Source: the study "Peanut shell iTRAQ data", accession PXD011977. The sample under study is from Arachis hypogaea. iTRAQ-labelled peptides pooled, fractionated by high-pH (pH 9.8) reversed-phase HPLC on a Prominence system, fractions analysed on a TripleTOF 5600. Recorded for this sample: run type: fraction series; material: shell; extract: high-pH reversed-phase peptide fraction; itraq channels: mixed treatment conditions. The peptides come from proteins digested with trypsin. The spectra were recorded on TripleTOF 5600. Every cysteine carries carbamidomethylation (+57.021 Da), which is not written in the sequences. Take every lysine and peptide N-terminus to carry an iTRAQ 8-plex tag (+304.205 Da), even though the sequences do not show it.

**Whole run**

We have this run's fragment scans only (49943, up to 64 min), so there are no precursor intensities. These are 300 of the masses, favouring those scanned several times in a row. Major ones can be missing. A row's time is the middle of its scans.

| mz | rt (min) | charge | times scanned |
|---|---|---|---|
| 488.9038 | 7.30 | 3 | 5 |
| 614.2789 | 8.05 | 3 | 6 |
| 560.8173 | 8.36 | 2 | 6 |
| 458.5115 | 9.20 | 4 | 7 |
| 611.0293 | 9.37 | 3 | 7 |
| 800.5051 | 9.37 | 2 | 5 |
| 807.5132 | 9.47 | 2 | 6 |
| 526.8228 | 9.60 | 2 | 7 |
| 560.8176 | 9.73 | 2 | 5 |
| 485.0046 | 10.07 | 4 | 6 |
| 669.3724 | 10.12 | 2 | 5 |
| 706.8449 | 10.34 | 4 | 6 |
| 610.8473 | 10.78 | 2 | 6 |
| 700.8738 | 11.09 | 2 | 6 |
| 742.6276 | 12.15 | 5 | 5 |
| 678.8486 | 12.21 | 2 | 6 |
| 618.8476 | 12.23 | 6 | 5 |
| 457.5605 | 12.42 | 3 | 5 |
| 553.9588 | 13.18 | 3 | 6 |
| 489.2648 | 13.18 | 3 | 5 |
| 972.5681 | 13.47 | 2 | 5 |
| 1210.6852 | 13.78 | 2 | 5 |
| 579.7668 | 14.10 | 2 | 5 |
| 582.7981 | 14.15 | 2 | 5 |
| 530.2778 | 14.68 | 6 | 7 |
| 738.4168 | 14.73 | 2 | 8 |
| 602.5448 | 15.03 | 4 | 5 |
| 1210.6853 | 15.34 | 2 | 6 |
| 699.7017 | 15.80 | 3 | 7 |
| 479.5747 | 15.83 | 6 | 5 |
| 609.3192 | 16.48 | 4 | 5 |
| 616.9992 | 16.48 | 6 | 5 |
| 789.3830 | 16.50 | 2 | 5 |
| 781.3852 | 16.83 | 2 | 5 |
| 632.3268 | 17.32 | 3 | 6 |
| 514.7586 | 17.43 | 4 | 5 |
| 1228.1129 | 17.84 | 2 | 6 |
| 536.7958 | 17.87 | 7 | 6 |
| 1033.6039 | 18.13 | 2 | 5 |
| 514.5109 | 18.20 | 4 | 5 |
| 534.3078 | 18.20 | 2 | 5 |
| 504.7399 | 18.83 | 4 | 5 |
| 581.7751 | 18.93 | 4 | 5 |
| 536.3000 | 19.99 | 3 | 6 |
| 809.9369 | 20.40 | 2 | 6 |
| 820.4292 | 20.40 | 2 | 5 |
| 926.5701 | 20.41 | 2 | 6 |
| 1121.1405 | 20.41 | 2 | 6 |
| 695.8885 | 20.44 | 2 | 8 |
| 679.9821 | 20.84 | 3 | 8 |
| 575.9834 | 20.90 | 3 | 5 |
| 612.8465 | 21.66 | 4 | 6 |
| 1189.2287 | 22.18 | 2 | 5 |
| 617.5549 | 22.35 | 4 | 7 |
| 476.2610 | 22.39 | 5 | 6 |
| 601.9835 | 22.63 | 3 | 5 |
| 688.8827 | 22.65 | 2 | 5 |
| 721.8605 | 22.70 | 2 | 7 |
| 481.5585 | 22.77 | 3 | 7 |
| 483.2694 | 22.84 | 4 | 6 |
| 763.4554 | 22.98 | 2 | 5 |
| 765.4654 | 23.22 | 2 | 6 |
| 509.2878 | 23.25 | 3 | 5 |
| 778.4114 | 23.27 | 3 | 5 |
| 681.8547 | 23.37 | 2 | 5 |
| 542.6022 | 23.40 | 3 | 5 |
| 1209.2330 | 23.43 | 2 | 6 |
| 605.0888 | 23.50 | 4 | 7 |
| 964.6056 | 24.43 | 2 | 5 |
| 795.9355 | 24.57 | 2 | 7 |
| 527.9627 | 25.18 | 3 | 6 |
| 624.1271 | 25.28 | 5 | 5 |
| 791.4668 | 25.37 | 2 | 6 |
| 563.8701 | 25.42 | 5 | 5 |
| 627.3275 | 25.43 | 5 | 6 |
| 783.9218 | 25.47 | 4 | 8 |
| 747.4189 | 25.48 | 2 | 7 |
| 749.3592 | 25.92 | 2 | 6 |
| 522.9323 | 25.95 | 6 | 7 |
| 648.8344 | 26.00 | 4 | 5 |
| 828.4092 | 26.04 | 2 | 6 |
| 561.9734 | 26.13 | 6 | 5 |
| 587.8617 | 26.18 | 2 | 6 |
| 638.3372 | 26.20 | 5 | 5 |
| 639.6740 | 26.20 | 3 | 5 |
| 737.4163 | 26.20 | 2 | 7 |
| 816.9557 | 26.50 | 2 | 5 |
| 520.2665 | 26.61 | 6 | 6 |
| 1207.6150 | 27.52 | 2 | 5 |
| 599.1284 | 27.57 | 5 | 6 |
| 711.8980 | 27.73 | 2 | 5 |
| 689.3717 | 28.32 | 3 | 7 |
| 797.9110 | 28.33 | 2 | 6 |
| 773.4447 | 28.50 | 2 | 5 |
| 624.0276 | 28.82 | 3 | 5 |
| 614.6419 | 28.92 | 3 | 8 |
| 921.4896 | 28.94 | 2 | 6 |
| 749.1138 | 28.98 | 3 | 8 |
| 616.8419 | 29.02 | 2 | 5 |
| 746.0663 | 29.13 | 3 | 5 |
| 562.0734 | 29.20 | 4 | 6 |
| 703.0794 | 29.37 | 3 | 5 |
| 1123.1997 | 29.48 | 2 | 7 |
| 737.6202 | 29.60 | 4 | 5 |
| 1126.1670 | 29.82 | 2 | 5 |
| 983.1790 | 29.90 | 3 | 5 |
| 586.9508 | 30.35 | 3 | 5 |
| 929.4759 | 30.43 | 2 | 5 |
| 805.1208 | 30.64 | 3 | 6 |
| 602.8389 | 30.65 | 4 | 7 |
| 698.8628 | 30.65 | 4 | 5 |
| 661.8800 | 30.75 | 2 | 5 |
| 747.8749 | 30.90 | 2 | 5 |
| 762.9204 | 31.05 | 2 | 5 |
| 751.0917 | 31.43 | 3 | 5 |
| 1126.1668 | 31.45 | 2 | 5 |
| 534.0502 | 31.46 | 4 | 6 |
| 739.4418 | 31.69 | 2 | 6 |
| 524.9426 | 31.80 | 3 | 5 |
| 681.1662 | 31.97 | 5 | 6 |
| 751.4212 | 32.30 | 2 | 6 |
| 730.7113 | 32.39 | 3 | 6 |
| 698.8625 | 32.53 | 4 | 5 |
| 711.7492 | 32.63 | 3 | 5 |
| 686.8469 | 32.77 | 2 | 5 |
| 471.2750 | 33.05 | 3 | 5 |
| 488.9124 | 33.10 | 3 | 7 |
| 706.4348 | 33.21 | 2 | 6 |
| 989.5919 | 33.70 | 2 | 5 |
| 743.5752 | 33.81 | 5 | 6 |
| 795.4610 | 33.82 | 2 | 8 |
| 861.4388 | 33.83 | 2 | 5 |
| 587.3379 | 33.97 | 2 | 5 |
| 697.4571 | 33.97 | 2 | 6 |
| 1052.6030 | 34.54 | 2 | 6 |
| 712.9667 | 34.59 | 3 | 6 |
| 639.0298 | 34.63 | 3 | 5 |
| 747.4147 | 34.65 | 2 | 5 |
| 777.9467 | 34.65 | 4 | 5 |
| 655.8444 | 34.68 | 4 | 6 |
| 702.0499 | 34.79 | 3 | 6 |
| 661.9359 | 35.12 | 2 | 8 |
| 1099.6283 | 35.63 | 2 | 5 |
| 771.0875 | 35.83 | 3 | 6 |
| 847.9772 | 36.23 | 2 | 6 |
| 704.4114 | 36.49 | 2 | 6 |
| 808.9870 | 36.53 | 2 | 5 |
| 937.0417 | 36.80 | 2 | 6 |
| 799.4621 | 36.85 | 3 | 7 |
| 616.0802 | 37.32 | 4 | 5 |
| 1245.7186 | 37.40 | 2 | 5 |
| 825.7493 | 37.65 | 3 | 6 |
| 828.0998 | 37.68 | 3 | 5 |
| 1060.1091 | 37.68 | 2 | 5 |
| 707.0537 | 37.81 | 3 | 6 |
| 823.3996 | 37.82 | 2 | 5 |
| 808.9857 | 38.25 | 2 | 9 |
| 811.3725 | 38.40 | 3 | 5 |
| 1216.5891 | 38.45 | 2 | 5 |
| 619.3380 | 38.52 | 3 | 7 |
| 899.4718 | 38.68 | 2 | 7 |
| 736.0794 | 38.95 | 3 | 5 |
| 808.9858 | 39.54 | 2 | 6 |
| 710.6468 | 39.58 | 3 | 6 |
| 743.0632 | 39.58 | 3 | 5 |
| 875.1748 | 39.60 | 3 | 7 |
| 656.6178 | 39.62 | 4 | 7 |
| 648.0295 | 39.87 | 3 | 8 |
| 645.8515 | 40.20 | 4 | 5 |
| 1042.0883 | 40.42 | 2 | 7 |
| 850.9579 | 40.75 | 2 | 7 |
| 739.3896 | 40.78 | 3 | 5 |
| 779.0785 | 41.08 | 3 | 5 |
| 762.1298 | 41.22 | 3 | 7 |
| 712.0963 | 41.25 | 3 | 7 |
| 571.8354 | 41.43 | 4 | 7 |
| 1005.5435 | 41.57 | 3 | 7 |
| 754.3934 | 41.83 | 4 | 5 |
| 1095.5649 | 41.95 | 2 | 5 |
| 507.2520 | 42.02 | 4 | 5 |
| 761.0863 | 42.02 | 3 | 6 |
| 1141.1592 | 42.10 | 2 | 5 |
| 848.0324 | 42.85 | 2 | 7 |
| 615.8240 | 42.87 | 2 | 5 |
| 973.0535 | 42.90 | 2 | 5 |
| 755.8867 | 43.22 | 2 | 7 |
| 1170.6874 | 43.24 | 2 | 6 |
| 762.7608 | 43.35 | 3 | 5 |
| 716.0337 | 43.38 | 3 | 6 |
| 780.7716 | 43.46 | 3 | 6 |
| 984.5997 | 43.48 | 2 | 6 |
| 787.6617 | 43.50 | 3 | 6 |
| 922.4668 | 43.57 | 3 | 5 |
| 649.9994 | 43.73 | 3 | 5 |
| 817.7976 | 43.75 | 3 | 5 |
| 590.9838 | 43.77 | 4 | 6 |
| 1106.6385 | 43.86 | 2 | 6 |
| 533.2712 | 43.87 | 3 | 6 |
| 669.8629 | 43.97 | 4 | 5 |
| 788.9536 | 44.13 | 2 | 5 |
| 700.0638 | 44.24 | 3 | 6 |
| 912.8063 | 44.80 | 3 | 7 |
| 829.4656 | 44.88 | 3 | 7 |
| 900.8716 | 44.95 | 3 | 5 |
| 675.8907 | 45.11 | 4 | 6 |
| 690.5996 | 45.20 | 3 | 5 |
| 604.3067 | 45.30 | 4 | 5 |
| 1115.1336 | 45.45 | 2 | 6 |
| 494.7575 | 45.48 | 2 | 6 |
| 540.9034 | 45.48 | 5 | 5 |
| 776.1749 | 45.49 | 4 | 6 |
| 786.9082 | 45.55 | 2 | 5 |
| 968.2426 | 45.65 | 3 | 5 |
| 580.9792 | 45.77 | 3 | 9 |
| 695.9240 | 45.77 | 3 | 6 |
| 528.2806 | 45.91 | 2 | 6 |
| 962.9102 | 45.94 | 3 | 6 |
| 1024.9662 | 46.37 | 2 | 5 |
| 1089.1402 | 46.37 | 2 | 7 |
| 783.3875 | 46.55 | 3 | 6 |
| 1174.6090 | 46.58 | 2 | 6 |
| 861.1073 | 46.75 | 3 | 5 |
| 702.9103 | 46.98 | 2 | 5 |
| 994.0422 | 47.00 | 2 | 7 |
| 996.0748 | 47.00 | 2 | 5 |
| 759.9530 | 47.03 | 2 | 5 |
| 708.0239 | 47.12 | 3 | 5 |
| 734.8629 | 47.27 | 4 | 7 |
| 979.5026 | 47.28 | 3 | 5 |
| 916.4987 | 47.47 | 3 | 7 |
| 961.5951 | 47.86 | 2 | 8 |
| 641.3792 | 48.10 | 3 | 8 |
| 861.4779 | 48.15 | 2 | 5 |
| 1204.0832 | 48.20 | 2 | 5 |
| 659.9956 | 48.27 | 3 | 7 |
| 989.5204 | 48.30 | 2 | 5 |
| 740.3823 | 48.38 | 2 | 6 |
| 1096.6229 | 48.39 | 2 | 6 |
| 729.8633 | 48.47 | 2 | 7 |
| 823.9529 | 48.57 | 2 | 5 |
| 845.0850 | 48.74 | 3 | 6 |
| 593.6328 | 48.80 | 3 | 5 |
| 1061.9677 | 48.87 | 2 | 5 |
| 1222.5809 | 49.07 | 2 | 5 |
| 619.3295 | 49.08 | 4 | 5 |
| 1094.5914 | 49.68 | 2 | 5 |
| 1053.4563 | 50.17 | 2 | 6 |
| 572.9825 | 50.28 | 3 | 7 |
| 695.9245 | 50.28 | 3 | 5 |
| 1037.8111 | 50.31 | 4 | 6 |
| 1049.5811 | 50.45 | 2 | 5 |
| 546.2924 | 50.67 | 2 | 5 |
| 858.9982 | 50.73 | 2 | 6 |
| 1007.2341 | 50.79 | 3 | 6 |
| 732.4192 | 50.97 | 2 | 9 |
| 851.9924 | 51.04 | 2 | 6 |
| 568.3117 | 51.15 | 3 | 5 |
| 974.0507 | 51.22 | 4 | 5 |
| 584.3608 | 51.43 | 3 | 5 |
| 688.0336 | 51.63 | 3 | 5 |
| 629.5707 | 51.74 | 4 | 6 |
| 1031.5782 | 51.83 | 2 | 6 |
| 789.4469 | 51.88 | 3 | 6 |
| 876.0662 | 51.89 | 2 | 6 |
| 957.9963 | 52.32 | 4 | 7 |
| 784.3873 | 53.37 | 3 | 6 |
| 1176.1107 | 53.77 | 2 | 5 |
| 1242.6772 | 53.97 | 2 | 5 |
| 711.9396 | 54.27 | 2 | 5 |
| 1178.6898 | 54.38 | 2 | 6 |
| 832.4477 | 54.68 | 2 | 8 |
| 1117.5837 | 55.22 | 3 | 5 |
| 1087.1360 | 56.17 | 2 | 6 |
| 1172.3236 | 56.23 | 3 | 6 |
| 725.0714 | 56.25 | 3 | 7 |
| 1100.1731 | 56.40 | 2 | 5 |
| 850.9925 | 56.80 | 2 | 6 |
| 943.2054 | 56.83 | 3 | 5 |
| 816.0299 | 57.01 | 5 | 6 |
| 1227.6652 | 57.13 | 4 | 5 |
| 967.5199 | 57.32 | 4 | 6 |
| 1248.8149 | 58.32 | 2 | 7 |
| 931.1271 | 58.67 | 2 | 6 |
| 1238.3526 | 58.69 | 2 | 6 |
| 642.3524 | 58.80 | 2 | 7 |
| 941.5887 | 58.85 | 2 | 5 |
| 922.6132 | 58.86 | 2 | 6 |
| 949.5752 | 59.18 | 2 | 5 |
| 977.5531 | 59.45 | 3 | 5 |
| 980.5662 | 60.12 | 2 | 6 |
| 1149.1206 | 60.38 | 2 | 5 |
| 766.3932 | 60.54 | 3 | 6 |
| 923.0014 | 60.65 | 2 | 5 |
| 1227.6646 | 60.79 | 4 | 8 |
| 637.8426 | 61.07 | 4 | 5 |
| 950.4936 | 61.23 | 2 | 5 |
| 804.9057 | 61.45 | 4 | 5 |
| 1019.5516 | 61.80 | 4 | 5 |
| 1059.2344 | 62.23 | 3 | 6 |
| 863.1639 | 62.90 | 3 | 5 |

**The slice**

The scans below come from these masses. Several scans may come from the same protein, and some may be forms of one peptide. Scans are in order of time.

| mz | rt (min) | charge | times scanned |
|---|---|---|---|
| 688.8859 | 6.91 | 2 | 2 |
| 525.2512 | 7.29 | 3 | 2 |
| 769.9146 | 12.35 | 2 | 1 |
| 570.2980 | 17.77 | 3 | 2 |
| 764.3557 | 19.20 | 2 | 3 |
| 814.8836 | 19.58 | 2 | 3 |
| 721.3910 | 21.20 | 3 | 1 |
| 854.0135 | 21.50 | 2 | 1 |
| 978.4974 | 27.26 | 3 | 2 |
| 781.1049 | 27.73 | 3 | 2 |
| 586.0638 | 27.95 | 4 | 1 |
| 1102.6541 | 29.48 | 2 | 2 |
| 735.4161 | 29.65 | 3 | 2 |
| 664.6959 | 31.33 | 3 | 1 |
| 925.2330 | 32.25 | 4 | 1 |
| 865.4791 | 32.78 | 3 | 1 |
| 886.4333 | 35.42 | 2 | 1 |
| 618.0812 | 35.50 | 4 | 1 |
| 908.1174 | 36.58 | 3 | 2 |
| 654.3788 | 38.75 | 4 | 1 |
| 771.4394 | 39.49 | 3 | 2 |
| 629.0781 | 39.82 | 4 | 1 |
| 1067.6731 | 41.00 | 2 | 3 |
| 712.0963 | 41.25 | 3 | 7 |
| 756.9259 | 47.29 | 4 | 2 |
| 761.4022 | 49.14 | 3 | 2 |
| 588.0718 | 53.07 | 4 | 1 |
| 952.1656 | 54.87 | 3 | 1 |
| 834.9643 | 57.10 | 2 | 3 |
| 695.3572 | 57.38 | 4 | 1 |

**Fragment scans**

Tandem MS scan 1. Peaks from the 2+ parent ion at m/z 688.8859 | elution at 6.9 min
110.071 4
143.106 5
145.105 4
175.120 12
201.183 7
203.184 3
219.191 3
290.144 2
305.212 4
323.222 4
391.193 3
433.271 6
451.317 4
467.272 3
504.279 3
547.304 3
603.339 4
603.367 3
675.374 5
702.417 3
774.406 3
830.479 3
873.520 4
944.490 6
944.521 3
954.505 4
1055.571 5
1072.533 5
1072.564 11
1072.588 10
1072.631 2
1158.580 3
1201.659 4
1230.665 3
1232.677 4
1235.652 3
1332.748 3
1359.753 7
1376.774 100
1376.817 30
Identified fragments: 175.120 is y1; 290.144 is y2; 391.193 is y3; 504.279 is y4; 603.339 is y5; 702.417 is y6; 830.479 is y7; 944.521 is y8; 433.271 is b1; 547.304 is b2; 675.374 is b3; 873.520 is b5; 1376.774 is parent; 305.212 is whole tag
Possible peptides: {"QNQVVITDR": "confident, 99%"}
Source protein: ATP-dependent 6-phosphofructokinase (PFK, A0A445BU22)

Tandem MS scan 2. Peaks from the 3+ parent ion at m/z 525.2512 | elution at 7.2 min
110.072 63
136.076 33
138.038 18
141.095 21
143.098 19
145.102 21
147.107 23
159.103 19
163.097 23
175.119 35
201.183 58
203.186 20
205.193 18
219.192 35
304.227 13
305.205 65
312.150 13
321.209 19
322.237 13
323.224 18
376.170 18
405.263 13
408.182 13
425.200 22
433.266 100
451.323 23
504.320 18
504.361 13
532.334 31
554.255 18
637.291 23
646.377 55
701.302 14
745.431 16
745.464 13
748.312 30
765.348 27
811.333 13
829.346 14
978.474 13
Identified fragments: no ion series assigned
Possible peptides: not identified

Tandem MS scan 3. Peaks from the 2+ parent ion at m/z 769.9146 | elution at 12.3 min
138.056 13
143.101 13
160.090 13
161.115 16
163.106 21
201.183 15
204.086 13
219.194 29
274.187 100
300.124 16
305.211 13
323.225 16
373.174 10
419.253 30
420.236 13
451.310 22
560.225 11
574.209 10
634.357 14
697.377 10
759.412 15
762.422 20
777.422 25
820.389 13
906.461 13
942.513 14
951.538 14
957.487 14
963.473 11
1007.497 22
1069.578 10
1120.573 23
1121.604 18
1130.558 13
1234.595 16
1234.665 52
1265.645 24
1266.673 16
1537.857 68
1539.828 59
Identified fragments: 274.187 is y2; 777.422 is y7; 906.461 is y8; 1007.497 is y9; 1120.573 is y10; 419.253 is b1; 762.422 is b4; 1265.645 is b9; 759.412 is y7-18; 305.211 is whole tag
Possible peptides: {"NITESTVTDVR": "confident, 99%"}
Source protein: Signal recognition particle subunit SRP68 (Ahy_B08g089044, A0A444XXH6)

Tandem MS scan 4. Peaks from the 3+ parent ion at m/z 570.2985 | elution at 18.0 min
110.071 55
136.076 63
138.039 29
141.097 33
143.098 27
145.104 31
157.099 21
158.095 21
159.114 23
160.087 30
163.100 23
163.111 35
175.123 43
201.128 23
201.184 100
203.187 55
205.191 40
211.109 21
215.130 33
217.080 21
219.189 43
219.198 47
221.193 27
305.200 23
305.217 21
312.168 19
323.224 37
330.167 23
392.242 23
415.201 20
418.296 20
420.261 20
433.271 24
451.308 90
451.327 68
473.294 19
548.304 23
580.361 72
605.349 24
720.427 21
Identified fragments: no ion series assigned
Possible peptides: unassigned

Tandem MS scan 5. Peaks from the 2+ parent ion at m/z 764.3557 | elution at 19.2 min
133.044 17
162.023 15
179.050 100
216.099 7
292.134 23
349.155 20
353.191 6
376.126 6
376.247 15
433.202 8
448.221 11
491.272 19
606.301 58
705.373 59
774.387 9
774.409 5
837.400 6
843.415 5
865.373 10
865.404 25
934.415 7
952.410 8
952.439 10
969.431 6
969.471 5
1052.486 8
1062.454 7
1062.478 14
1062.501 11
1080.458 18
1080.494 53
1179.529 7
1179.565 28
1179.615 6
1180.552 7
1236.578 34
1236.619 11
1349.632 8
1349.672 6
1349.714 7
Identified fragments: 179.050 is y1; 292.134 is y2; 349.155 is y3; 448.221 is y4; 376.247 is b1; 491.272 is b2; 606.301 is b3; 705.373 is b4; 865.404 is b5; 952.439 is b6; 1080.494 is b7; 1179.565 is b8; 1236.578 is b9; 1349.672 is b10; 934.415 is b6-18; 1062.478 is b7-18; 216.099 is int. SQ; 376.126 is int. CSQ; 133.044 is imm(C(cam))
Possible peptides: {"ADDVCSQVGLC": "confident, 99%"}
Source protein: Aspartic proteinase (Ahy_A09g045024, A0A445BLC4)

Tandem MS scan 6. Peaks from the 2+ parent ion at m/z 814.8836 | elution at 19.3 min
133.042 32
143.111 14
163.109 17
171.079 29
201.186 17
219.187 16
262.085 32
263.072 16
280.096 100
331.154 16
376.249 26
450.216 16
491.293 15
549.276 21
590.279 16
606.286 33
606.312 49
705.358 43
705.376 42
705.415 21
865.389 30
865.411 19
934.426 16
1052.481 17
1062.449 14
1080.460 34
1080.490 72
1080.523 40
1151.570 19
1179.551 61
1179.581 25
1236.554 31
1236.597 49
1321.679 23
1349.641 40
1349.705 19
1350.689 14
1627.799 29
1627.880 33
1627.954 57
Relative to scan 5, the neutral mass is about 101.06 Da heavier. Shared peaks include scan 5's b1, b3, b4, b5, b7, b8 and b9. Shifted by that mass: scan 5's y4 to 549.276 (y5 here).
Identified fragments: 280.096 is y2; 549.276 is y5; 376.249 is b1; 606.312 is b3; 705.376 is b4; 865.411 is b5; 1080.490 is b7; 1179.551 is b8; 1236.597 is b9; 1349.641 is b10; 262.085 is y2-18; 934.426 is b6-18; 1151.570 is a8; 1321.679 is a10; 133.042 is imm(C(cam))
Possible peptides: {"ADDVCSQVGLCT": "confident, 99%"}
Source protein: Aspartic proteinase (Ahy_A09g045024, A0A445BLC4)

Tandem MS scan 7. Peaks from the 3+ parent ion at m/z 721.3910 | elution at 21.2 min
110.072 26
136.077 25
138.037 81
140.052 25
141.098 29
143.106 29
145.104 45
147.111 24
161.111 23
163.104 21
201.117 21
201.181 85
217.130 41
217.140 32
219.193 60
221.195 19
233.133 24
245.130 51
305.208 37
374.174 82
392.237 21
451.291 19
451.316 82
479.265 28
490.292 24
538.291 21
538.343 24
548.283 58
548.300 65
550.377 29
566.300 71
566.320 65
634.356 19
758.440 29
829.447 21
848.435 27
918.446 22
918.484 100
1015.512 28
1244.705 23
Identified fragments: no ion series assigned
Possible peptides: unidentified

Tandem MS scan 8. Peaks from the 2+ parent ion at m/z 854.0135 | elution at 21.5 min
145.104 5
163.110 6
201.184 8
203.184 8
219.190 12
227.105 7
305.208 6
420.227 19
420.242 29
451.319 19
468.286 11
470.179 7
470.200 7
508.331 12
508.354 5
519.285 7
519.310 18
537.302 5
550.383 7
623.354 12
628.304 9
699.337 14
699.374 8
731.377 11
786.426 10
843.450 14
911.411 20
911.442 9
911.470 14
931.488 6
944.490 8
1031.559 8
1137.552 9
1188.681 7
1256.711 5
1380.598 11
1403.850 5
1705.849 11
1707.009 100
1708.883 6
Identified fragments: 451.319 is y1; 550.383 is y2; 420.242 is b1; 519.310 is b2; 731.377 is b4; 1256.711 is b9; 1707.009 is parent
Possible peptides: {"DVPDEAILVK": "confident, 99%"}
Source protein: Glucose-6-phosphate 1-dehydrogenase (Ahy_A06g027291, A0A445CN56)

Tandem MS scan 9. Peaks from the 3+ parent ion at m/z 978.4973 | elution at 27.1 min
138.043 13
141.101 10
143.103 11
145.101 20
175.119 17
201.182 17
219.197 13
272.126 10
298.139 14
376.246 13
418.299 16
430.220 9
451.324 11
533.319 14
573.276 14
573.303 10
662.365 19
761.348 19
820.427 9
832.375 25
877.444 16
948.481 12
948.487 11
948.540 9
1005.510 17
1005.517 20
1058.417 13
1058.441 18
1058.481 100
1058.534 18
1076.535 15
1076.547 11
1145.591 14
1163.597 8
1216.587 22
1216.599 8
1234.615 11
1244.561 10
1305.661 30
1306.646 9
Identified fragments: 175.119 is y1; 761.348 is y7; 832.375 is y8; 1058.481 is y10; 1244.561 is y12; 418.299 is b1; 533.319 is b2; 662.365 is b3; 820.427 is b5; 877.444 is b6; 948.487 is b7; 1005.517 is b8; 1076.547 is b9; 1163.597 is b10; 1234.615 is b11; 1305.661 is b12; 1058.534 is b9-18; 1145.591 is b10-18; 1216.599 is b11-18; 298.139 is int. PEA
Possible peptides: {"IDEASGAGASAAVGDLSVPEAPAESSDR": "confident, 99%"}
Source protein: C3H1-type domain-containing protein (Ahy_B03g067091, A0A445A5N9)

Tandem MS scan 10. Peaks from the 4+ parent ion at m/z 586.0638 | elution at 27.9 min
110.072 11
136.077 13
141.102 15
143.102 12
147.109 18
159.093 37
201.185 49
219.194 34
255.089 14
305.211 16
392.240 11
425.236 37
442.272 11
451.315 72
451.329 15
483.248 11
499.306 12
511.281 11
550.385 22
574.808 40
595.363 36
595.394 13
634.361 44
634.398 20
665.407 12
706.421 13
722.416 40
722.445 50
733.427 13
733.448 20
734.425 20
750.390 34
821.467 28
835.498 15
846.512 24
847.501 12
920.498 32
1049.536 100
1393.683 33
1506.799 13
Identified fragments: 451.315 is y1; 550.385 is y2; 665.407 is y3; 722.445 is y4; 442.272 is b1; 750.390 is b4; 425.236 is b5(2+); 920.498 is b6; 1049.536 is b7; 574.808 is b8(2+); 1393.683 is b10; 1506.799 is b11; 110.072 is imm(H); 305.211 is whole tag
Possible peptides: {"HGHNVAEVMNLIGDVK": "confident, 99%"}
Source protein: ribose-phosphate diphosphokinase (Ahy_A02g009996, A0A445EIR7)

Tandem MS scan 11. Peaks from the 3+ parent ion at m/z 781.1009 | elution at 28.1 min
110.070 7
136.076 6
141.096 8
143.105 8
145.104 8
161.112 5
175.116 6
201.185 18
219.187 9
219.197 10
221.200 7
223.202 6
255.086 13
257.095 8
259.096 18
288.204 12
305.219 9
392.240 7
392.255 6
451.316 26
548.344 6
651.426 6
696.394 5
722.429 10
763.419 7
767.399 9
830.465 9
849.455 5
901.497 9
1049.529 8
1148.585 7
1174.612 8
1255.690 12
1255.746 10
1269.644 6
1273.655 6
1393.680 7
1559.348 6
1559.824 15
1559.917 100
The same neutral mass as scan 10, at another charge and at about the same time. The peaks in common include scan 10's b7, b10, y1 and y4.
Identified fragments: 451.316 is y1; 722.429 is y4; 849.455 is b5; 1049.529 is b7; 1393.680 is b10; 110.070 is imm(H)
Possible peptides: {"HGHNVAEVMNLIGDVK": "probable, 90%"}
Source protein: ribose-phosphate diphosphokinase (Ahy_A02g009996, A0A445EIR7)

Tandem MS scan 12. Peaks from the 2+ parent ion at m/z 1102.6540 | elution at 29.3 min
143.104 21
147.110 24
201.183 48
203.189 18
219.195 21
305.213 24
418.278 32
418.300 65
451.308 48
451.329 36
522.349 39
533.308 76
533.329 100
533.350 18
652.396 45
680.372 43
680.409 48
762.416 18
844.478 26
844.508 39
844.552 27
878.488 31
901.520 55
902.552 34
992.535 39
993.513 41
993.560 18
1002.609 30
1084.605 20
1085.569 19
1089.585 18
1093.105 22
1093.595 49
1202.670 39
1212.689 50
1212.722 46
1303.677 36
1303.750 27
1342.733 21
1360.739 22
Identified fragments: 522.349 is y2; 844.508 is y5; 1212.722 is y9; 418.300 is b1; 533.329 is b2; 878.488 is b5; 992.535 is b6; 1089.585 is b7; 1202.670 is b8; 1360.739 is b10; 1342.733 is b10-18; 652.396 is a3; 305.213 is whole tag
Possible peptides: {"LDFPTNPITGPPQAK": "confident, 99%"}
Source protein: Monocopper oxidase-like protein (Ahy_B01g053834, A0A445ASR0)

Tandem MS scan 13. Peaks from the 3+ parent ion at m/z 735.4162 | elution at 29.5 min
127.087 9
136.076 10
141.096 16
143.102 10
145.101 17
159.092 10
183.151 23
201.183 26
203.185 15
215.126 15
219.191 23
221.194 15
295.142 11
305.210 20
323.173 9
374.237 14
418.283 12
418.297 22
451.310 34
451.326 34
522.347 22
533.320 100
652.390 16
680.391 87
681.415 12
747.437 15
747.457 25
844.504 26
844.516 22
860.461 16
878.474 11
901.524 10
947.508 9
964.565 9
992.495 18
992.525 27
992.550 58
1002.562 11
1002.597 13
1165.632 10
The same neutral mass as scan 12, in a different charge state and at about the same time. The peaks in common include that scan's b1, b2, b6, y2 and y5.
Identified fragments: 451.326 is y1; 522.347 is y2; 747.457 is y4; 374.237 is y4(2+); 844.516 is y5; 901.524 is y6; 1002.597 is y7; 418.297 is b1; 533.320 is b2; 680.391 is b3; 992.525 is b6; 652.390 is a3; 305.210 is whole tag
Possible peptides: {"LDFPTNPITGPPQAK": "confident, 99%"}
Source protein: Monocopper oxidase-like protein (Ahy_B01g053834, A0A445ASR0)

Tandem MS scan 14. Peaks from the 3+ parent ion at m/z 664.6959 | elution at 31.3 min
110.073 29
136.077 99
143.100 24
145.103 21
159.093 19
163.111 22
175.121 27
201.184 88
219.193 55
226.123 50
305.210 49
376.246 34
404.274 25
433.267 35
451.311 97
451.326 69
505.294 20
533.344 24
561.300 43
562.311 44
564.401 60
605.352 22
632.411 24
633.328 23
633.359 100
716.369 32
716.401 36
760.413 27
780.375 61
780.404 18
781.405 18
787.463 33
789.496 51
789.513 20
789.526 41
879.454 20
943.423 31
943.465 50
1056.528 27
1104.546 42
Identified fragments: 451.311 is y1; 564.401 is y2; 789.513 is y4; 376.246 is b1; 505.294 is b2; 562.311 is b3; 633.359 is b4; 780.375 is b5; 943.465 is b6; 1056.528 is b7; 879.454 is b6-64; 605.352 is a4; 136.077 is imm(Y); 305.210 is whole tag
Possible peptides: {"AEGAM[Oxidation]YLFPQIK": "confident, 99%"}
Source protein: alanine transaminase (Ahy_A02g009562, A0A445EHH3)

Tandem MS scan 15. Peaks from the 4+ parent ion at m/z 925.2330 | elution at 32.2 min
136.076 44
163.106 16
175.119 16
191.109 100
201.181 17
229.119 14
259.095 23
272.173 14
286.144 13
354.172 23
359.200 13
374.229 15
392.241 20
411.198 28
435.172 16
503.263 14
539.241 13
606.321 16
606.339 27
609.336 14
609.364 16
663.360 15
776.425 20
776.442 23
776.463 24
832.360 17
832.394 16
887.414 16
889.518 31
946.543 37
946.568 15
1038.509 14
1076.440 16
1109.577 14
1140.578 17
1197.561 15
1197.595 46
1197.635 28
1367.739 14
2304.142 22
Identified fragments: 175.119 is y1; 503.263 is y4; 832.394 is y7; 1076.440 is y9; 1038.509 is y16(2+); 2304.142 is y18; 392.241 is b1; 606.339 is b3; 663.360 is b4; 776.442 is b5; 889.518 is b6; 946.543 is b7; 1367.739 is b21-17(2+); 136.076 is imm(Y)
Possible peptides: {"SVN[Deamidated]GLLGYEGVEVINPEGGKEDAEEEAQR": "possible, 45%"}
Source protein: Oxysterol-binding protein (Ahy_B03g068376, A0A445A9I3), if the peptide is right

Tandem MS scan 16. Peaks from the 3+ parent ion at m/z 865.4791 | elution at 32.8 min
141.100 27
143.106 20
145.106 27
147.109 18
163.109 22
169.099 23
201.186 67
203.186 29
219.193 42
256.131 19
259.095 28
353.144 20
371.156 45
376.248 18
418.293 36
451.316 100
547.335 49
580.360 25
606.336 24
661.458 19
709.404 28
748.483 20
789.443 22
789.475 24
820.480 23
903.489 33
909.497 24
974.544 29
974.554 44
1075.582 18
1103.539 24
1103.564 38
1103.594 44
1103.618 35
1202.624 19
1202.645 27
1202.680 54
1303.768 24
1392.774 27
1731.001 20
Identified fragments: 451.316 is y1; 580.360 is y2; 709.404 is y3; 1392.774 is y10; 903.489 is y14(2+); 418.293 is b1; 547.335 is b2; 789.475 is b4; 974.544 is b6; 1103.594 is b7; 1202.645 is b8; 256.131 is int. PAS; 371.156 is int. PASD
Possible peptides: {"LELENAEVPASDLSLEEK": "confident, 99%"}
Source protein: Nuclear pore complex protein (Ahy_B01g052297, A0A445AP26)

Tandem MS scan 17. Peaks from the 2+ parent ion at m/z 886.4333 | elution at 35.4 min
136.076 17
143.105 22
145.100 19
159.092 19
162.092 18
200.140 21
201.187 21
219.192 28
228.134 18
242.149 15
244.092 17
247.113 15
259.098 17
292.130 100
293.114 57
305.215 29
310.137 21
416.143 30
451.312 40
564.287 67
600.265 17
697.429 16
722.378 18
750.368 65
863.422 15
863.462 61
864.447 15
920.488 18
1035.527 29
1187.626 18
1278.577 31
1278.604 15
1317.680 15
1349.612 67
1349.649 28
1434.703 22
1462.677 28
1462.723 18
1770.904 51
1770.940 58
Identified fragments: 310.137 is y2; 564.287 is b3; 750.368 is b4; 863.462 is b5; 920.488 is b6; 1278.577 is b9; 1349.612 is b10; 1462.723 is b11; 293.114 is y2-17; 1434.703 is a11; 136.076 is imm(Y); 159.092 is imm(W)
Possible peptides: {"GSDWLGDQDAIQY": "confident, 99%"}
Source protein: Succinate dehydrogenase [ubiquinone] flavoprotein subunit, mitochondrial (Ahy_Scaffold1g106774, A0A444WS55)

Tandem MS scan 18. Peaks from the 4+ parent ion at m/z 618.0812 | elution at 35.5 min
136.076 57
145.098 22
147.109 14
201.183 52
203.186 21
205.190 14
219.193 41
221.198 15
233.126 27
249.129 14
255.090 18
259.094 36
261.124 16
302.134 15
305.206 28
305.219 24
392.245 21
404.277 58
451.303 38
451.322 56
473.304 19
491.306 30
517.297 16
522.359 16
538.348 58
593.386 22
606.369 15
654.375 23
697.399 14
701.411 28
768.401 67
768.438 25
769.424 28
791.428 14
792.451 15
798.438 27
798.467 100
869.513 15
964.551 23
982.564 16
Identified fragments: 451.322 is y1; 538.348 is y2; 701.411 is y3; 798.467 is y4; 869.513 is y5; 404.277 is b1; 491.306 is b2; 654.375 is b3; 982.564 is b6; 473.304 is b2-18; 964.551 is b6-18; 233.126 is int. PY-28; 261.124 is int. PY; 302.134 is int. TAE; 136.076 is imm(Y)
Possible peptides: {"VSYNITFVTAEAAPYSK": "confident, 99%"}
Source protein: Starch synthase, chloroplastic/amyloplastic (Ahy_A08g038001, A0A445BSC4)

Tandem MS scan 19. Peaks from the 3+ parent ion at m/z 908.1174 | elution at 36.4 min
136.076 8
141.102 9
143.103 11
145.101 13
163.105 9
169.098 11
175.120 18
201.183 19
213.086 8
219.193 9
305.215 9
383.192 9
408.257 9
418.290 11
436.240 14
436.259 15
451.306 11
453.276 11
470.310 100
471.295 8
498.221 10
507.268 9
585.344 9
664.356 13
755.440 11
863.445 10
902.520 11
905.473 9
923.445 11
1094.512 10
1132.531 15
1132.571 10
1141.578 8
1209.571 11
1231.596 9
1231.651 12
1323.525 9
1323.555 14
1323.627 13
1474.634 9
Identified fragments: 175.120 is y1; 470.310 is y4; 585.344 is y5; 755.440 is y7; 902.520 is y8; 1132.571 is y10; 1231.651 is y11; 436.259 is b1; 664.356 is b3; 923.445 is b6; 1094.512 is b8; 1323.555 is b10; 453.276 is y4-17; 1474.634 is b12-17; 408.257 is a1; 141.102 is int. PA-28; 169.098 is int. PA; 213.086 is int. DP; 383.192 is int. PAVD; 498.221 is int. PAVDD; 305.215 is whole tag
Possible peptides: {"MLDDGSGNDNPAVDDFAVDPVVR": "confident, 99%"}
Source protein: Actin-related protein 7 (Ahy_A08g040381, A0A445BZ10)

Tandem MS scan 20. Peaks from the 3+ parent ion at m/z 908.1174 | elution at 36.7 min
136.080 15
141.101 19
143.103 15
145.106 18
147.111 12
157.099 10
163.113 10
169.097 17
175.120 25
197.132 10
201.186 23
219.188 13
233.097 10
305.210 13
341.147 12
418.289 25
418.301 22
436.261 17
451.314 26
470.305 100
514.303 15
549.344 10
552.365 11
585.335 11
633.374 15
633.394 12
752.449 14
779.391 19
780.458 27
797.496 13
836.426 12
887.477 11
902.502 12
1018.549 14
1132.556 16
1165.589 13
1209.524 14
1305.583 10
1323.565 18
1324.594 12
Same precursor as scan 19 and at about the same time. The peaks in common include scan 19's b1, b10, y1, y4, y5, y8 and y10.
Identified fragments: 175.120 is y1; 470.305 is y4; 585.335 is y5; 902.502 is y8; 1132.556 is y10; 436.261 is b1; 549.344 is b2; 779.391 is b4; 836.426 is b5; 1209.524 is b9; 1323.565 is b10; 1305.583 is b10-18; 305.210 is whole tag
Possible peptides: {"MLDDGSGNDNPAVDDFAVDPVVR": "confident, 99%"}
Source protein: Actin-related protein 7 (Ahy_A08g040381, A0A445BZ10)

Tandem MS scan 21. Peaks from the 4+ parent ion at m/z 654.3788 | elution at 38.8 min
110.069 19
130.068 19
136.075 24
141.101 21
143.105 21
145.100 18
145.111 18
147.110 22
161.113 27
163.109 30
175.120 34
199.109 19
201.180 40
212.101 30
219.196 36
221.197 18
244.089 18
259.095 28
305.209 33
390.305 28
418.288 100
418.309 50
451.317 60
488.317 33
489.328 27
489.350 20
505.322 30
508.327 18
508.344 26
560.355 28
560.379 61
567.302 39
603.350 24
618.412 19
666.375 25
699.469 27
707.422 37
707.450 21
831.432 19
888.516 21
Identified fragments: no ion series assigned
Possible peptides: no reliable match

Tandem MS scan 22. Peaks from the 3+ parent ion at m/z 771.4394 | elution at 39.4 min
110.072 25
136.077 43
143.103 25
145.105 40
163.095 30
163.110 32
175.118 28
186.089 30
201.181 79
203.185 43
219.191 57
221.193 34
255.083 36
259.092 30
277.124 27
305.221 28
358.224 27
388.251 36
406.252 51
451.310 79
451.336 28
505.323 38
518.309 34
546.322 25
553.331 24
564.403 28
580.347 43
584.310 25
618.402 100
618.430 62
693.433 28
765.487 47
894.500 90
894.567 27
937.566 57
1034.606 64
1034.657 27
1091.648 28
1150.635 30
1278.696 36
Identified fragments: 451.310 is y1; 580.347 is y2; 693.433 is y3; 937.566 is y5; 1034.606 is y6; 1091.648 is y7; 546.322 is y7(2+); 406.252 is b1; 505.323 is b2; 618.402 is b3; 765.487 is b4; 894.500 is b5; 1150.635 is b8; 1278.696 is b10
Possible peptides: {"TVLFEAGQAGPPFLEK": "confident, 99%"}
Source protein: Phospholipase/carboxylesterase/thioesterase domain-containing protein (Ahy_B04g069533, A0A444ZCW9)

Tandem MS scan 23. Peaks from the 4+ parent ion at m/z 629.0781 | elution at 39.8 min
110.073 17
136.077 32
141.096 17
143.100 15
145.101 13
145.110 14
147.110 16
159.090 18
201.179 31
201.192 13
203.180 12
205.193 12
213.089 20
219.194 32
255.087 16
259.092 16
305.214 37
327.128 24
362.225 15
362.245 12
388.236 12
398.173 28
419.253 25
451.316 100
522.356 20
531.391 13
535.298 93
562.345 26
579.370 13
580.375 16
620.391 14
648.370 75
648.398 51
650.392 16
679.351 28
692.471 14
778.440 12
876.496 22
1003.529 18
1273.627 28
Identified fragments: 451.316 is y1; 579.370 is y2; 692.471 is y3; 535.298 is b2; 648.398 is b3; 876.496 is b5; 1273.627 is b9; 562.345 is y2-17; 620.391 is a3; 327.128 is int. PDN
Possible peptides: {"TELPMPDNALFCGALQK": "probable, 90%"}
Source protein: a variant or close relative of Monocopper oxidase-like protein (Ahy_B01g053834, A0A445ASR0)

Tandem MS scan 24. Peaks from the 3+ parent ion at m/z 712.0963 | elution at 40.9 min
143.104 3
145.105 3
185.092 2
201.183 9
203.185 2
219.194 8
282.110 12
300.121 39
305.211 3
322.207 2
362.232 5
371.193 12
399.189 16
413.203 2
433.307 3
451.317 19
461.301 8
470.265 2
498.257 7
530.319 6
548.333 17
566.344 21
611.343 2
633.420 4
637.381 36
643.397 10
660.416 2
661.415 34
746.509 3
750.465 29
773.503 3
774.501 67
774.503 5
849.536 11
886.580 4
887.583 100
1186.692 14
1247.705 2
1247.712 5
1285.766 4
Identified fragments: 451.317 is y1; 566.344 is y2; 637.381 is y3; 750.465 is y4; 849.536 is y5; 1247.712 is y9; 362.232 is b1; 461.301 is b2; 548.333 is b3; 661.415 is b4; 774.503 is b5; 887.583 is b6; 1186.692 is b9; 1285.766 is b10; 530.319 is b3-18; 433.307 is a2; 633.420 is a4; 746.509 is a5; 185.092 is int. PS; 282.110 is int. PSD-18; 300.121 is int. PSD; 399.189 is int. PSDV; 413.203 is int. LPSD; 498.257 is int. PSDVV; 305.211 is whole tag
Possible peptides: {"GVSLLLPSDVVIADK": "confident, 99%"}
Source protein: Phosphoglycerate kinase (Ahy_A07g035836, A0A445CEI5)

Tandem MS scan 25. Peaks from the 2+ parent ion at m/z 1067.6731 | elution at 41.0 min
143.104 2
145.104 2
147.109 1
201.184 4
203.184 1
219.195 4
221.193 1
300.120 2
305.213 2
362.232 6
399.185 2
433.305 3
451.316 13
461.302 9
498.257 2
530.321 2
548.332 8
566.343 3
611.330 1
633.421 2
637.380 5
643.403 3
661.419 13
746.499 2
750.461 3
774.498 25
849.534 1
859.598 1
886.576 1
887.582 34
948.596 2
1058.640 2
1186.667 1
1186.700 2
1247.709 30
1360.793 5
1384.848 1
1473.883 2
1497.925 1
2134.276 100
The same neutral mass as scan 24, at another charge and at about the same time. The peaks in common include scan 24's b6, b9, y1, y2, y3, y4, y5 and y9.
Identified fragments: 451.316 is y1; 566.343 is y2; 637.380 is y3; 750.461 is y4; 849.534 is y5; 948.596 is y6; 1247.709 is y9; 1360.793 is y10; 1473.883 is y11; 362.232 is b1; 461.302 is b2; 548.332 is b3; 661.419 is b4; 774.498 is b5; 887.582 is b6; 1186.700 is b9; 1384.848 is b11; 1497.925 is b12; 530.321 is b3-18; 643.403 is b4-18; 433.305 is a2; 633.421 is a4; 1058.640 is parent-18(2+); 2134.276 is parent; 300.120 is int. PSD; 399.185 is int. PSDV; 498.257 is int. PSDVV; 305.213 is whole tag
Possible peptides: {"GVSLLLPSDVVIADK": "confident, 99%"}
Source protein: Phosphoglycerate kinase (Ahy_A07g035836, A0A445CEI5)

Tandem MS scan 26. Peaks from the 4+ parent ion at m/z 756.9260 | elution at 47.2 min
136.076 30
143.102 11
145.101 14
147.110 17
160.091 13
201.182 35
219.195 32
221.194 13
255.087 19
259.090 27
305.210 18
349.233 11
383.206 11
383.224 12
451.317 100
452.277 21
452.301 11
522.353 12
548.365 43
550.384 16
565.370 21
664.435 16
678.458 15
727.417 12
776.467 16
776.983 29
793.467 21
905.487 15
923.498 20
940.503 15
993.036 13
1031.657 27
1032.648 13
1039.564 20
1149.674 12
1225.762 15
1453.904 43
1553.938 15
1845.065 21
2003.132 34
Identified fragments: 451.317 is y1; 550.384 is y2; 664.435 is y3; 923.498 is y6; 452.277 is b1; 565.370 is b2; 678.458 is b3; 793.467 is b4; 1225.762 is b5; 1453.904 is b7; 776.983 is b8(2+); 1845.065 is b10; 2003.132 is b12; 905.487 is y6-18; 136.076 is imm(Y)
Possible peptides: {"FLLDKLDVYESAVGDSNVK": "confident, 99%"}
Source protein: Signal recognition particle subunit SRP68 (Ahy_B08g089044, A0A444XXH6)

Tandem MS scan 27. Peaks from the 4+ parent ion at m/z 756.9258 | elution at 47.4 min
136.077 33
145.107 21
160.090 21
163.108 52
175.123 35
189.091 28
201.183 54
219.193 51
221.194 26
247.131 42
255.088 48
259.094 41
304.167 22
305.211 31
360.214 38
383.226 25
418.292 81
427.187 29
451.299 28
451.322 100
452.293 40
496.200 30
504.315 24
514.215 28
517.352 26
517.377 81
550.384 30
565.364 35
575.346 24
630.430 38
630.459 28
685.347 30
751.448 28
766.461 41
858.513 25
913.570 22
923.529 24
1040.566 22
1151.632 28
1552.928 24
The same precursor as scan 26 and at about the same time. Recurring here: that scan's b2, y1 and y2.
Identified fragments: 451.322 is y1; 550.384 is y2; 751.448 is y4; 565.364 is b2; 1552.928 is b8; 858.513 is b9(2+); 136.077 is imm(Y); 305.211 is whole tag
Possible peptides: {"FLLDKLDVYESAVGDSNVK": "probable, 90%"}
Source protein: Signal recognition particle subunit SRP68 (Ahy_B08g089044, A0A444XXH6)

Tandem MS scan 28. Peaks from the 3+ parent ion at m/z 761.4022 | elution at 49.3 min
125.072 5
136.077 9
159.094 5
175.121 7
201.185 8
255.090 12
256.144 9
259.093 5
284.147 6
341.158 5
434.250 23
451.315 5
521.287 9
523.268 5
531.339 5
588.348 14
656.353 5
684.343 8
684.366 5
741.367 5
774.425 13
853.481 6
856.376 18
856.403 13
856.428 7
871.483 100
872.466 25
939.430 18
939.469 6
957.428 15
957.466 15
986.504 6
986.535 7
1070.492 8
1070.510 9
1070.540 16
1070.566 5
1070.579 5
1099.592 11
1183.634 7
Identified fragments: 175.121 is y1; 588.348 is y6; 774.425 is y7; 871.483 is y8; 986.504 is y9; 1099.592 is y10; 434.250 is b1; 521.287 is b2; 684.343 is b3; 741.367 is b4; 856.403 is b5; 957.428 is b6; 1070.540 is b7; 1183.634 is b8; 853.481 is y8-18; 872.466 is y16-18(2+); 939.430 is b6-18; 656.353 is a3; 136.077 is imm(Y); 159.094 is imm(W)
Possible peptides: {"ESYGDTLIIDPWGTVVGR": "confident, 99%"}
Source protein: CN hydrolase domain-containing protein (Ahy_A09g041775, A0A445BDU7)

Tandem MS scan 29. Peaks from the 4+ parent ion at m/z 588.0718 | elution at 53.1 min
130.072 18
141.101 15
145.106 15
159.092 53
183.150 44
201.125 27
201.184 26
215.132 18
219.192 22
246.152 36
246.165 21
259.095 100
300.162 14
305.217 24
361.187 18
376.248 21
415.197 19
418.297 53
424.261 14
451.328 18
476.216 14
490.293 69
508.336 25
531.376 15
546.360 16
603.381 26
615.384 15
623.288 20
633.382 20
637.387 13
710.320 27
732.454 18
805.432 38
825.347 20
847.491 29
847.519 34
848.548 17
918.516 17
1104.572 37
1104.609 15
Identified fragments: 508.336 is y2; 637.387 is y3; 847.519 is y5; 424.261 is y5(2+); 376.248 is b1; 490.293 is b2; 603.381 is b3; 805.432 is b5; 918.516 is b6; 1104.572 is b8; 732.454 is y4-18; 415.197 is int. DIW; 159.092 is imm(W)
Possible peptides: {"ANISDLADIWVPLEGK": "confident, 99%"}
Source protein: C2 and GRAM domain-containing protein (Ahy_A04g021031, A0A445DJ65)

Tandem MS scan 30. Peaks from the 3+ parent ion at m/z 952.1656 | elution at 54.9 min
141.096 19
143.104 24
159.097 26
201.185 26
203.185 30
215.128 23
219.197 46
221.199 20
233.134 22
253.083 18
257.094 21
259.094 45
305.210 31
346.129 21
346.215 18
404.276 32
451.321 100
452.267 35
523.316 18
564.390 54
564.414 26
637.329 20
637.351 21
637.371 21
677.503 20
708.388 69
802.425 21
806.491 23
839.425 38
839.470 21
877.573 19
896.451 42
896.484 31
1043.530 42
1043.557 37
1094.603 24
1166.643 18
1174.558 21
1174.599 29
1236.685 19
Identified fragments: 451.321 is y1; 564.414 is y2; 877.573 is y5; 1094.603 is y7; 1236.685 is y9; 523.316 is b2; 637.371 is b3; 708.388 is b4; 839.425 is b5; 896.451 is b6; 1043.530 is b7; 1174.558 is b8; 305.210 is whole tag
Possible peptides: {"FANAMGFMTEDVAAGCAEILK": "confident, 99%"}
Source protein: Pollen-specific protein C13 (Ahy_A08g038383, A0A445BTC2)

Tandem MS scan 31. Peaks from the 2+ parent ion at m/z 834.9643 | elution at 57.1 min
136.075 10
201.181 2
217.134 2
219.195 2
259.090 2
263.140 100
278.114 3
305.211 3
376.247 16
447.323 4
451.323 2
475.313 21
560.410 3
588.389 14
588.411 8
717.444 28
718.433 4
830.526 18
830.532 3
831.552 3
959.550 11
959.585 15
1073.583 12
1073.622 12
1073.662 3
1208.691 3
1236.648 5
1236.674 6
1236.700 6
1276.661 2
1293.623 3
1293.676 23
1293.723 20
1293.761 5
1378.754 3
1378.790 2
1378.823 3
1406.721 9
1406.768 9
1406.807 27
Identified fragments: 263.140 is y2; 376.247 is b1; 475.313 is b2; 588.411 is b3; 717.444 is b4; 830.526 is b5; 959.585 is b6; 1073.622 is b7; 1236.674 is b8; 1293.676 is b9; 1406.768 is b10; 1276.661 is b9-17; 447.323 is a2; 560.410 is a3; 1378.790 is a10; 278.114 is int. NY; 136.075 is imm(Y); 305.211 is whole tag
Possible peptides: {"AVIELENYGLPF": "confident, 99%"}
Source protein: Succinate dehydrogenase [ubiquinone] flavoprotein subunit, mitochondrial (Ahy_Scaffold1g106774, A0A444WS55)

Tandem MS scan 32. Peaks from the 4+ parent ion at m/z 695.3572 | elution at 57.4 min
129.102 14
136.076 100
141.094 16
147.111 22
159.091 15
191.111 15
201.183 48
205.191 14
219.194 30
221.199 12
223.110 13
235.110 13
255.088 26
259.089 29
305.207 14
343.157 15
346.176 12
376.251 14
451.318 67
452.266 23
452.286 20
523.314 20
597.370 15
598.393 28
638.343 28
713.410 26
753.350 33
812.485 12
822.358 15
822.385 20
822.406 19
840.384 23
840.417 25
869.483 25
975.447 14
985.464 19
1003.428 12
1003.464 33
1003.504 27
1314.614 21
Identified fragments: 451.318 is y1; 598.393 is y2; 713.410 is y3; 812.485 is y4; 452.286 is b1; 523.314 is b2; 638.343 is b3; 840.417 is b5; 1003.464 is b6; 822.385 is b5-18; 985.464 is b6-18; 1314.614 is b9-18; 136.076 is imm(Y)
Possible peptides: {"FADDSYIESYISTIGVDFK": "confident, 99%"}
Source protein: Ras-related protein (Ahy_A09g045975, A0A445BNK4)

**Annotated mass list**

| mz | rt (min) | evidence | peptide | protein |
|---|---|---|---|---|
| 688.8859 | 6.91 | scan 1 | QNQVVITDR | PFK |
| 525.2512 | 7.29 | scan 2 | no label | - |
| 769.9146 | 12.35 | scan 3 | NITESTVTDVR | Signal recognition particle subunit SRP68 (A0A444XXH6) |
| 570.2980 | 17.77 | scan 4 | no label | - |
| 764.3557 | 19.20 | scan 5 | ADDVCSQVGLC | Aspartic proteinase (A0A445BLC4) |
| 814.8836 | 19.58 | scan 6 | ADDVCSQVGLCT | Aspartic proteinase (A0A445BLC4) |
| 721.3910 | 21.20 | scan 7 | no label | - |
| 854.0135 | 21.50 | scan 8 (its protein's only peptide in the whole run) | DVPDEAILVK | Glucose-6-phosphate 1-dehydrogenase (A0A445CN56) (rests on one peptide) |
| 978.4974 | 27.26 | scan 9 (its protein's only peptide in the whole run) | IDEASGAGASAAVGDLSVPEAPAESSDR | C3H1-type domain-containing protein (A0A445A5N9) (rests on one peptide) |
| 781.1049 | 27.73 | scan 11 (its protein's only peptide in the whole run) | HGHNVAEVMNLIGDVK | ribose-phosphate diphosphokinase (A0A445EIR7) (rests on one peptide) |
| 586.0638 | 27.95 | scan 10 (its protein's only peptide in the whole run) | HGHNVAEVMNLIGDVK | ribose-phosphate diphosphokinase (A0A445EIR7) (rests on one peptide) |
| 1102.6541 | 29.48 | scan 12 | LDFPTNPITGPPQAK | Monocopper oxidase-like protein (A0A445ASR0) |
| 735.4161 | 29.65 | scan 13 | LDFPTNPITGPPQAK | Monocopper oxidase-like protein (A0A445ASR0) |
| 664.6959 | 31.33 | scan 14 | AEGAM[Oxidation]YLFPQIK | alanine transaminase (A0A445EHH3) |
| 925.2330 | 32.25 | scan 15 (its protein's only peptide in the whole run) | SVN[Deamidated]GLLGYEGVEVINPEGGKEDAEEEAQR (only a guess) | Oxysterol-binding protein (A0A445A9I3), if the peptide is right (rests on one peptide) |
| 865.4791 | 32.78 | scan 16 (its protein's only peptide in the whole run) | LELENAEVPASDLSLEEK | Nuclear pore complex protein (A0A445AP26) (rests on one peptide) |
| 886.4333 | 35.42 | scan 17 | GSDWLGDQDAIQY | Succinate dehydrogenase [ubiquinone] flavoprotein subunit, mitochondrial (A0A444WS55) |
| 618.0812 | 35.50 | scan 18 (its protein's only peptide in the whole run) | VSYNITFVTAEAAPYSK | Starch synthase, chloroplastic/amyloplastic (A0A445BSC4) (rests on one peptide) |
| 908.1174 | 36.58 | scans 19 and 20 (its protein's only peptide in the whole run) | MLDDGSGNDNPAVDDFAVDPVVR | Actin-related protein 7 (A0A445BZ10) (rests on one peptide) |
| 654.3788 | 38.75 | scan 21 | no label | - |
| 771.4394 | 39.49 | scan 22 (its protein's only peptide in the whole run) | TVLFEAGQAGPPFLEK | Phospholipase/carboxylesterase/thioesterase domain-containing protein (A0A444ZCW9) (rests on one peptide) |
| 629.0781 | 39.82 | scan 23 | TELPMPDNALFCGALQK | a variant or close relative of Monocopper oxidase-like protein (A0A445ASR0) |
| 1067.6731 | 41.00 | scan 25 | GVSLLLPSDVVIADK | Phosphoglycerate kinase (A0A445CEI5) |
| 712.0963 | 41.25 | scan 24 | GVSLLLPSDVVIADK | Phosphoglycerate kinase (A0A445CEI5) |
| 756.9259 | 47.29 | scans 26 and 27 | FLLDKLDVYESAVGDSNVK | Signal recognition particle subunit SRP68 (A0A444XXH6) |
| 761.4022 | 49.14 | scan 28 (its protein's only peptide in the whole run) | ESYGDTLIIDPWGTVVGR | CN hydrolase domain-containing protein (A0A445BDU7) (rests on one peptide) |
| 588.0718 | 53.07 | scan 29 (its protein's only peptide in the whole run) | ANISDLADIWVPLEGK | C2 and GRAM domain-containing protein (A0A445DJ65) (rests on one peptide) |
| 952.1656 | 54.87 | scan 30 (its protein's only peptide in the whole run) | FANAMGFMTEDVAAGCAEILK | Pollen-specific protein C13 (A0A445BTC2) (rests on one peptide) |
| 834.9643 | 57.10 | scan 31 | AVIELENYGLPF | Succinate dehydrogenase [ubiquinone] flavoprotein subunit, mitochondrial (A0A444WS55) |
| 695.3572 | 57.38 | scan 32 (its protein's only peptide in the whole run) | FADDSYIESYISTIGVDFK | Ras-related protein (A0A445BNK4) (rests on one peptide) |

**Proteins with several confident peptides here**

- Scans 3, 26 and 27: 2 peptides of Signal recognition particle subunit SRP68 (Ahy_B08g089044, A0A444XXH6). These scans cover residues 80-90 and 531-549 of its 600 residues.
- Scans 5 and 6: 2 peptides of Aspartic proteinase (Ahy_A09g045024, A0A445BLC4). These scans cover residues 342-353 of its 508 residues.
- Scans 12, 13 and 23: 2 peptides of Monocopper oxidase-like protein (Ahy_B01g053834, A0A445ASR0) or of its close relatives.
- Scans 17 and 31: 2 peptides of Succinate dehydrogenase [ubiquinone] flavoprotein subunit, mitochondrial (Ahy_Scaffold1g106774, A0A444WS55). These scans cover residues 114-126 and 134-145 of its 634 residues.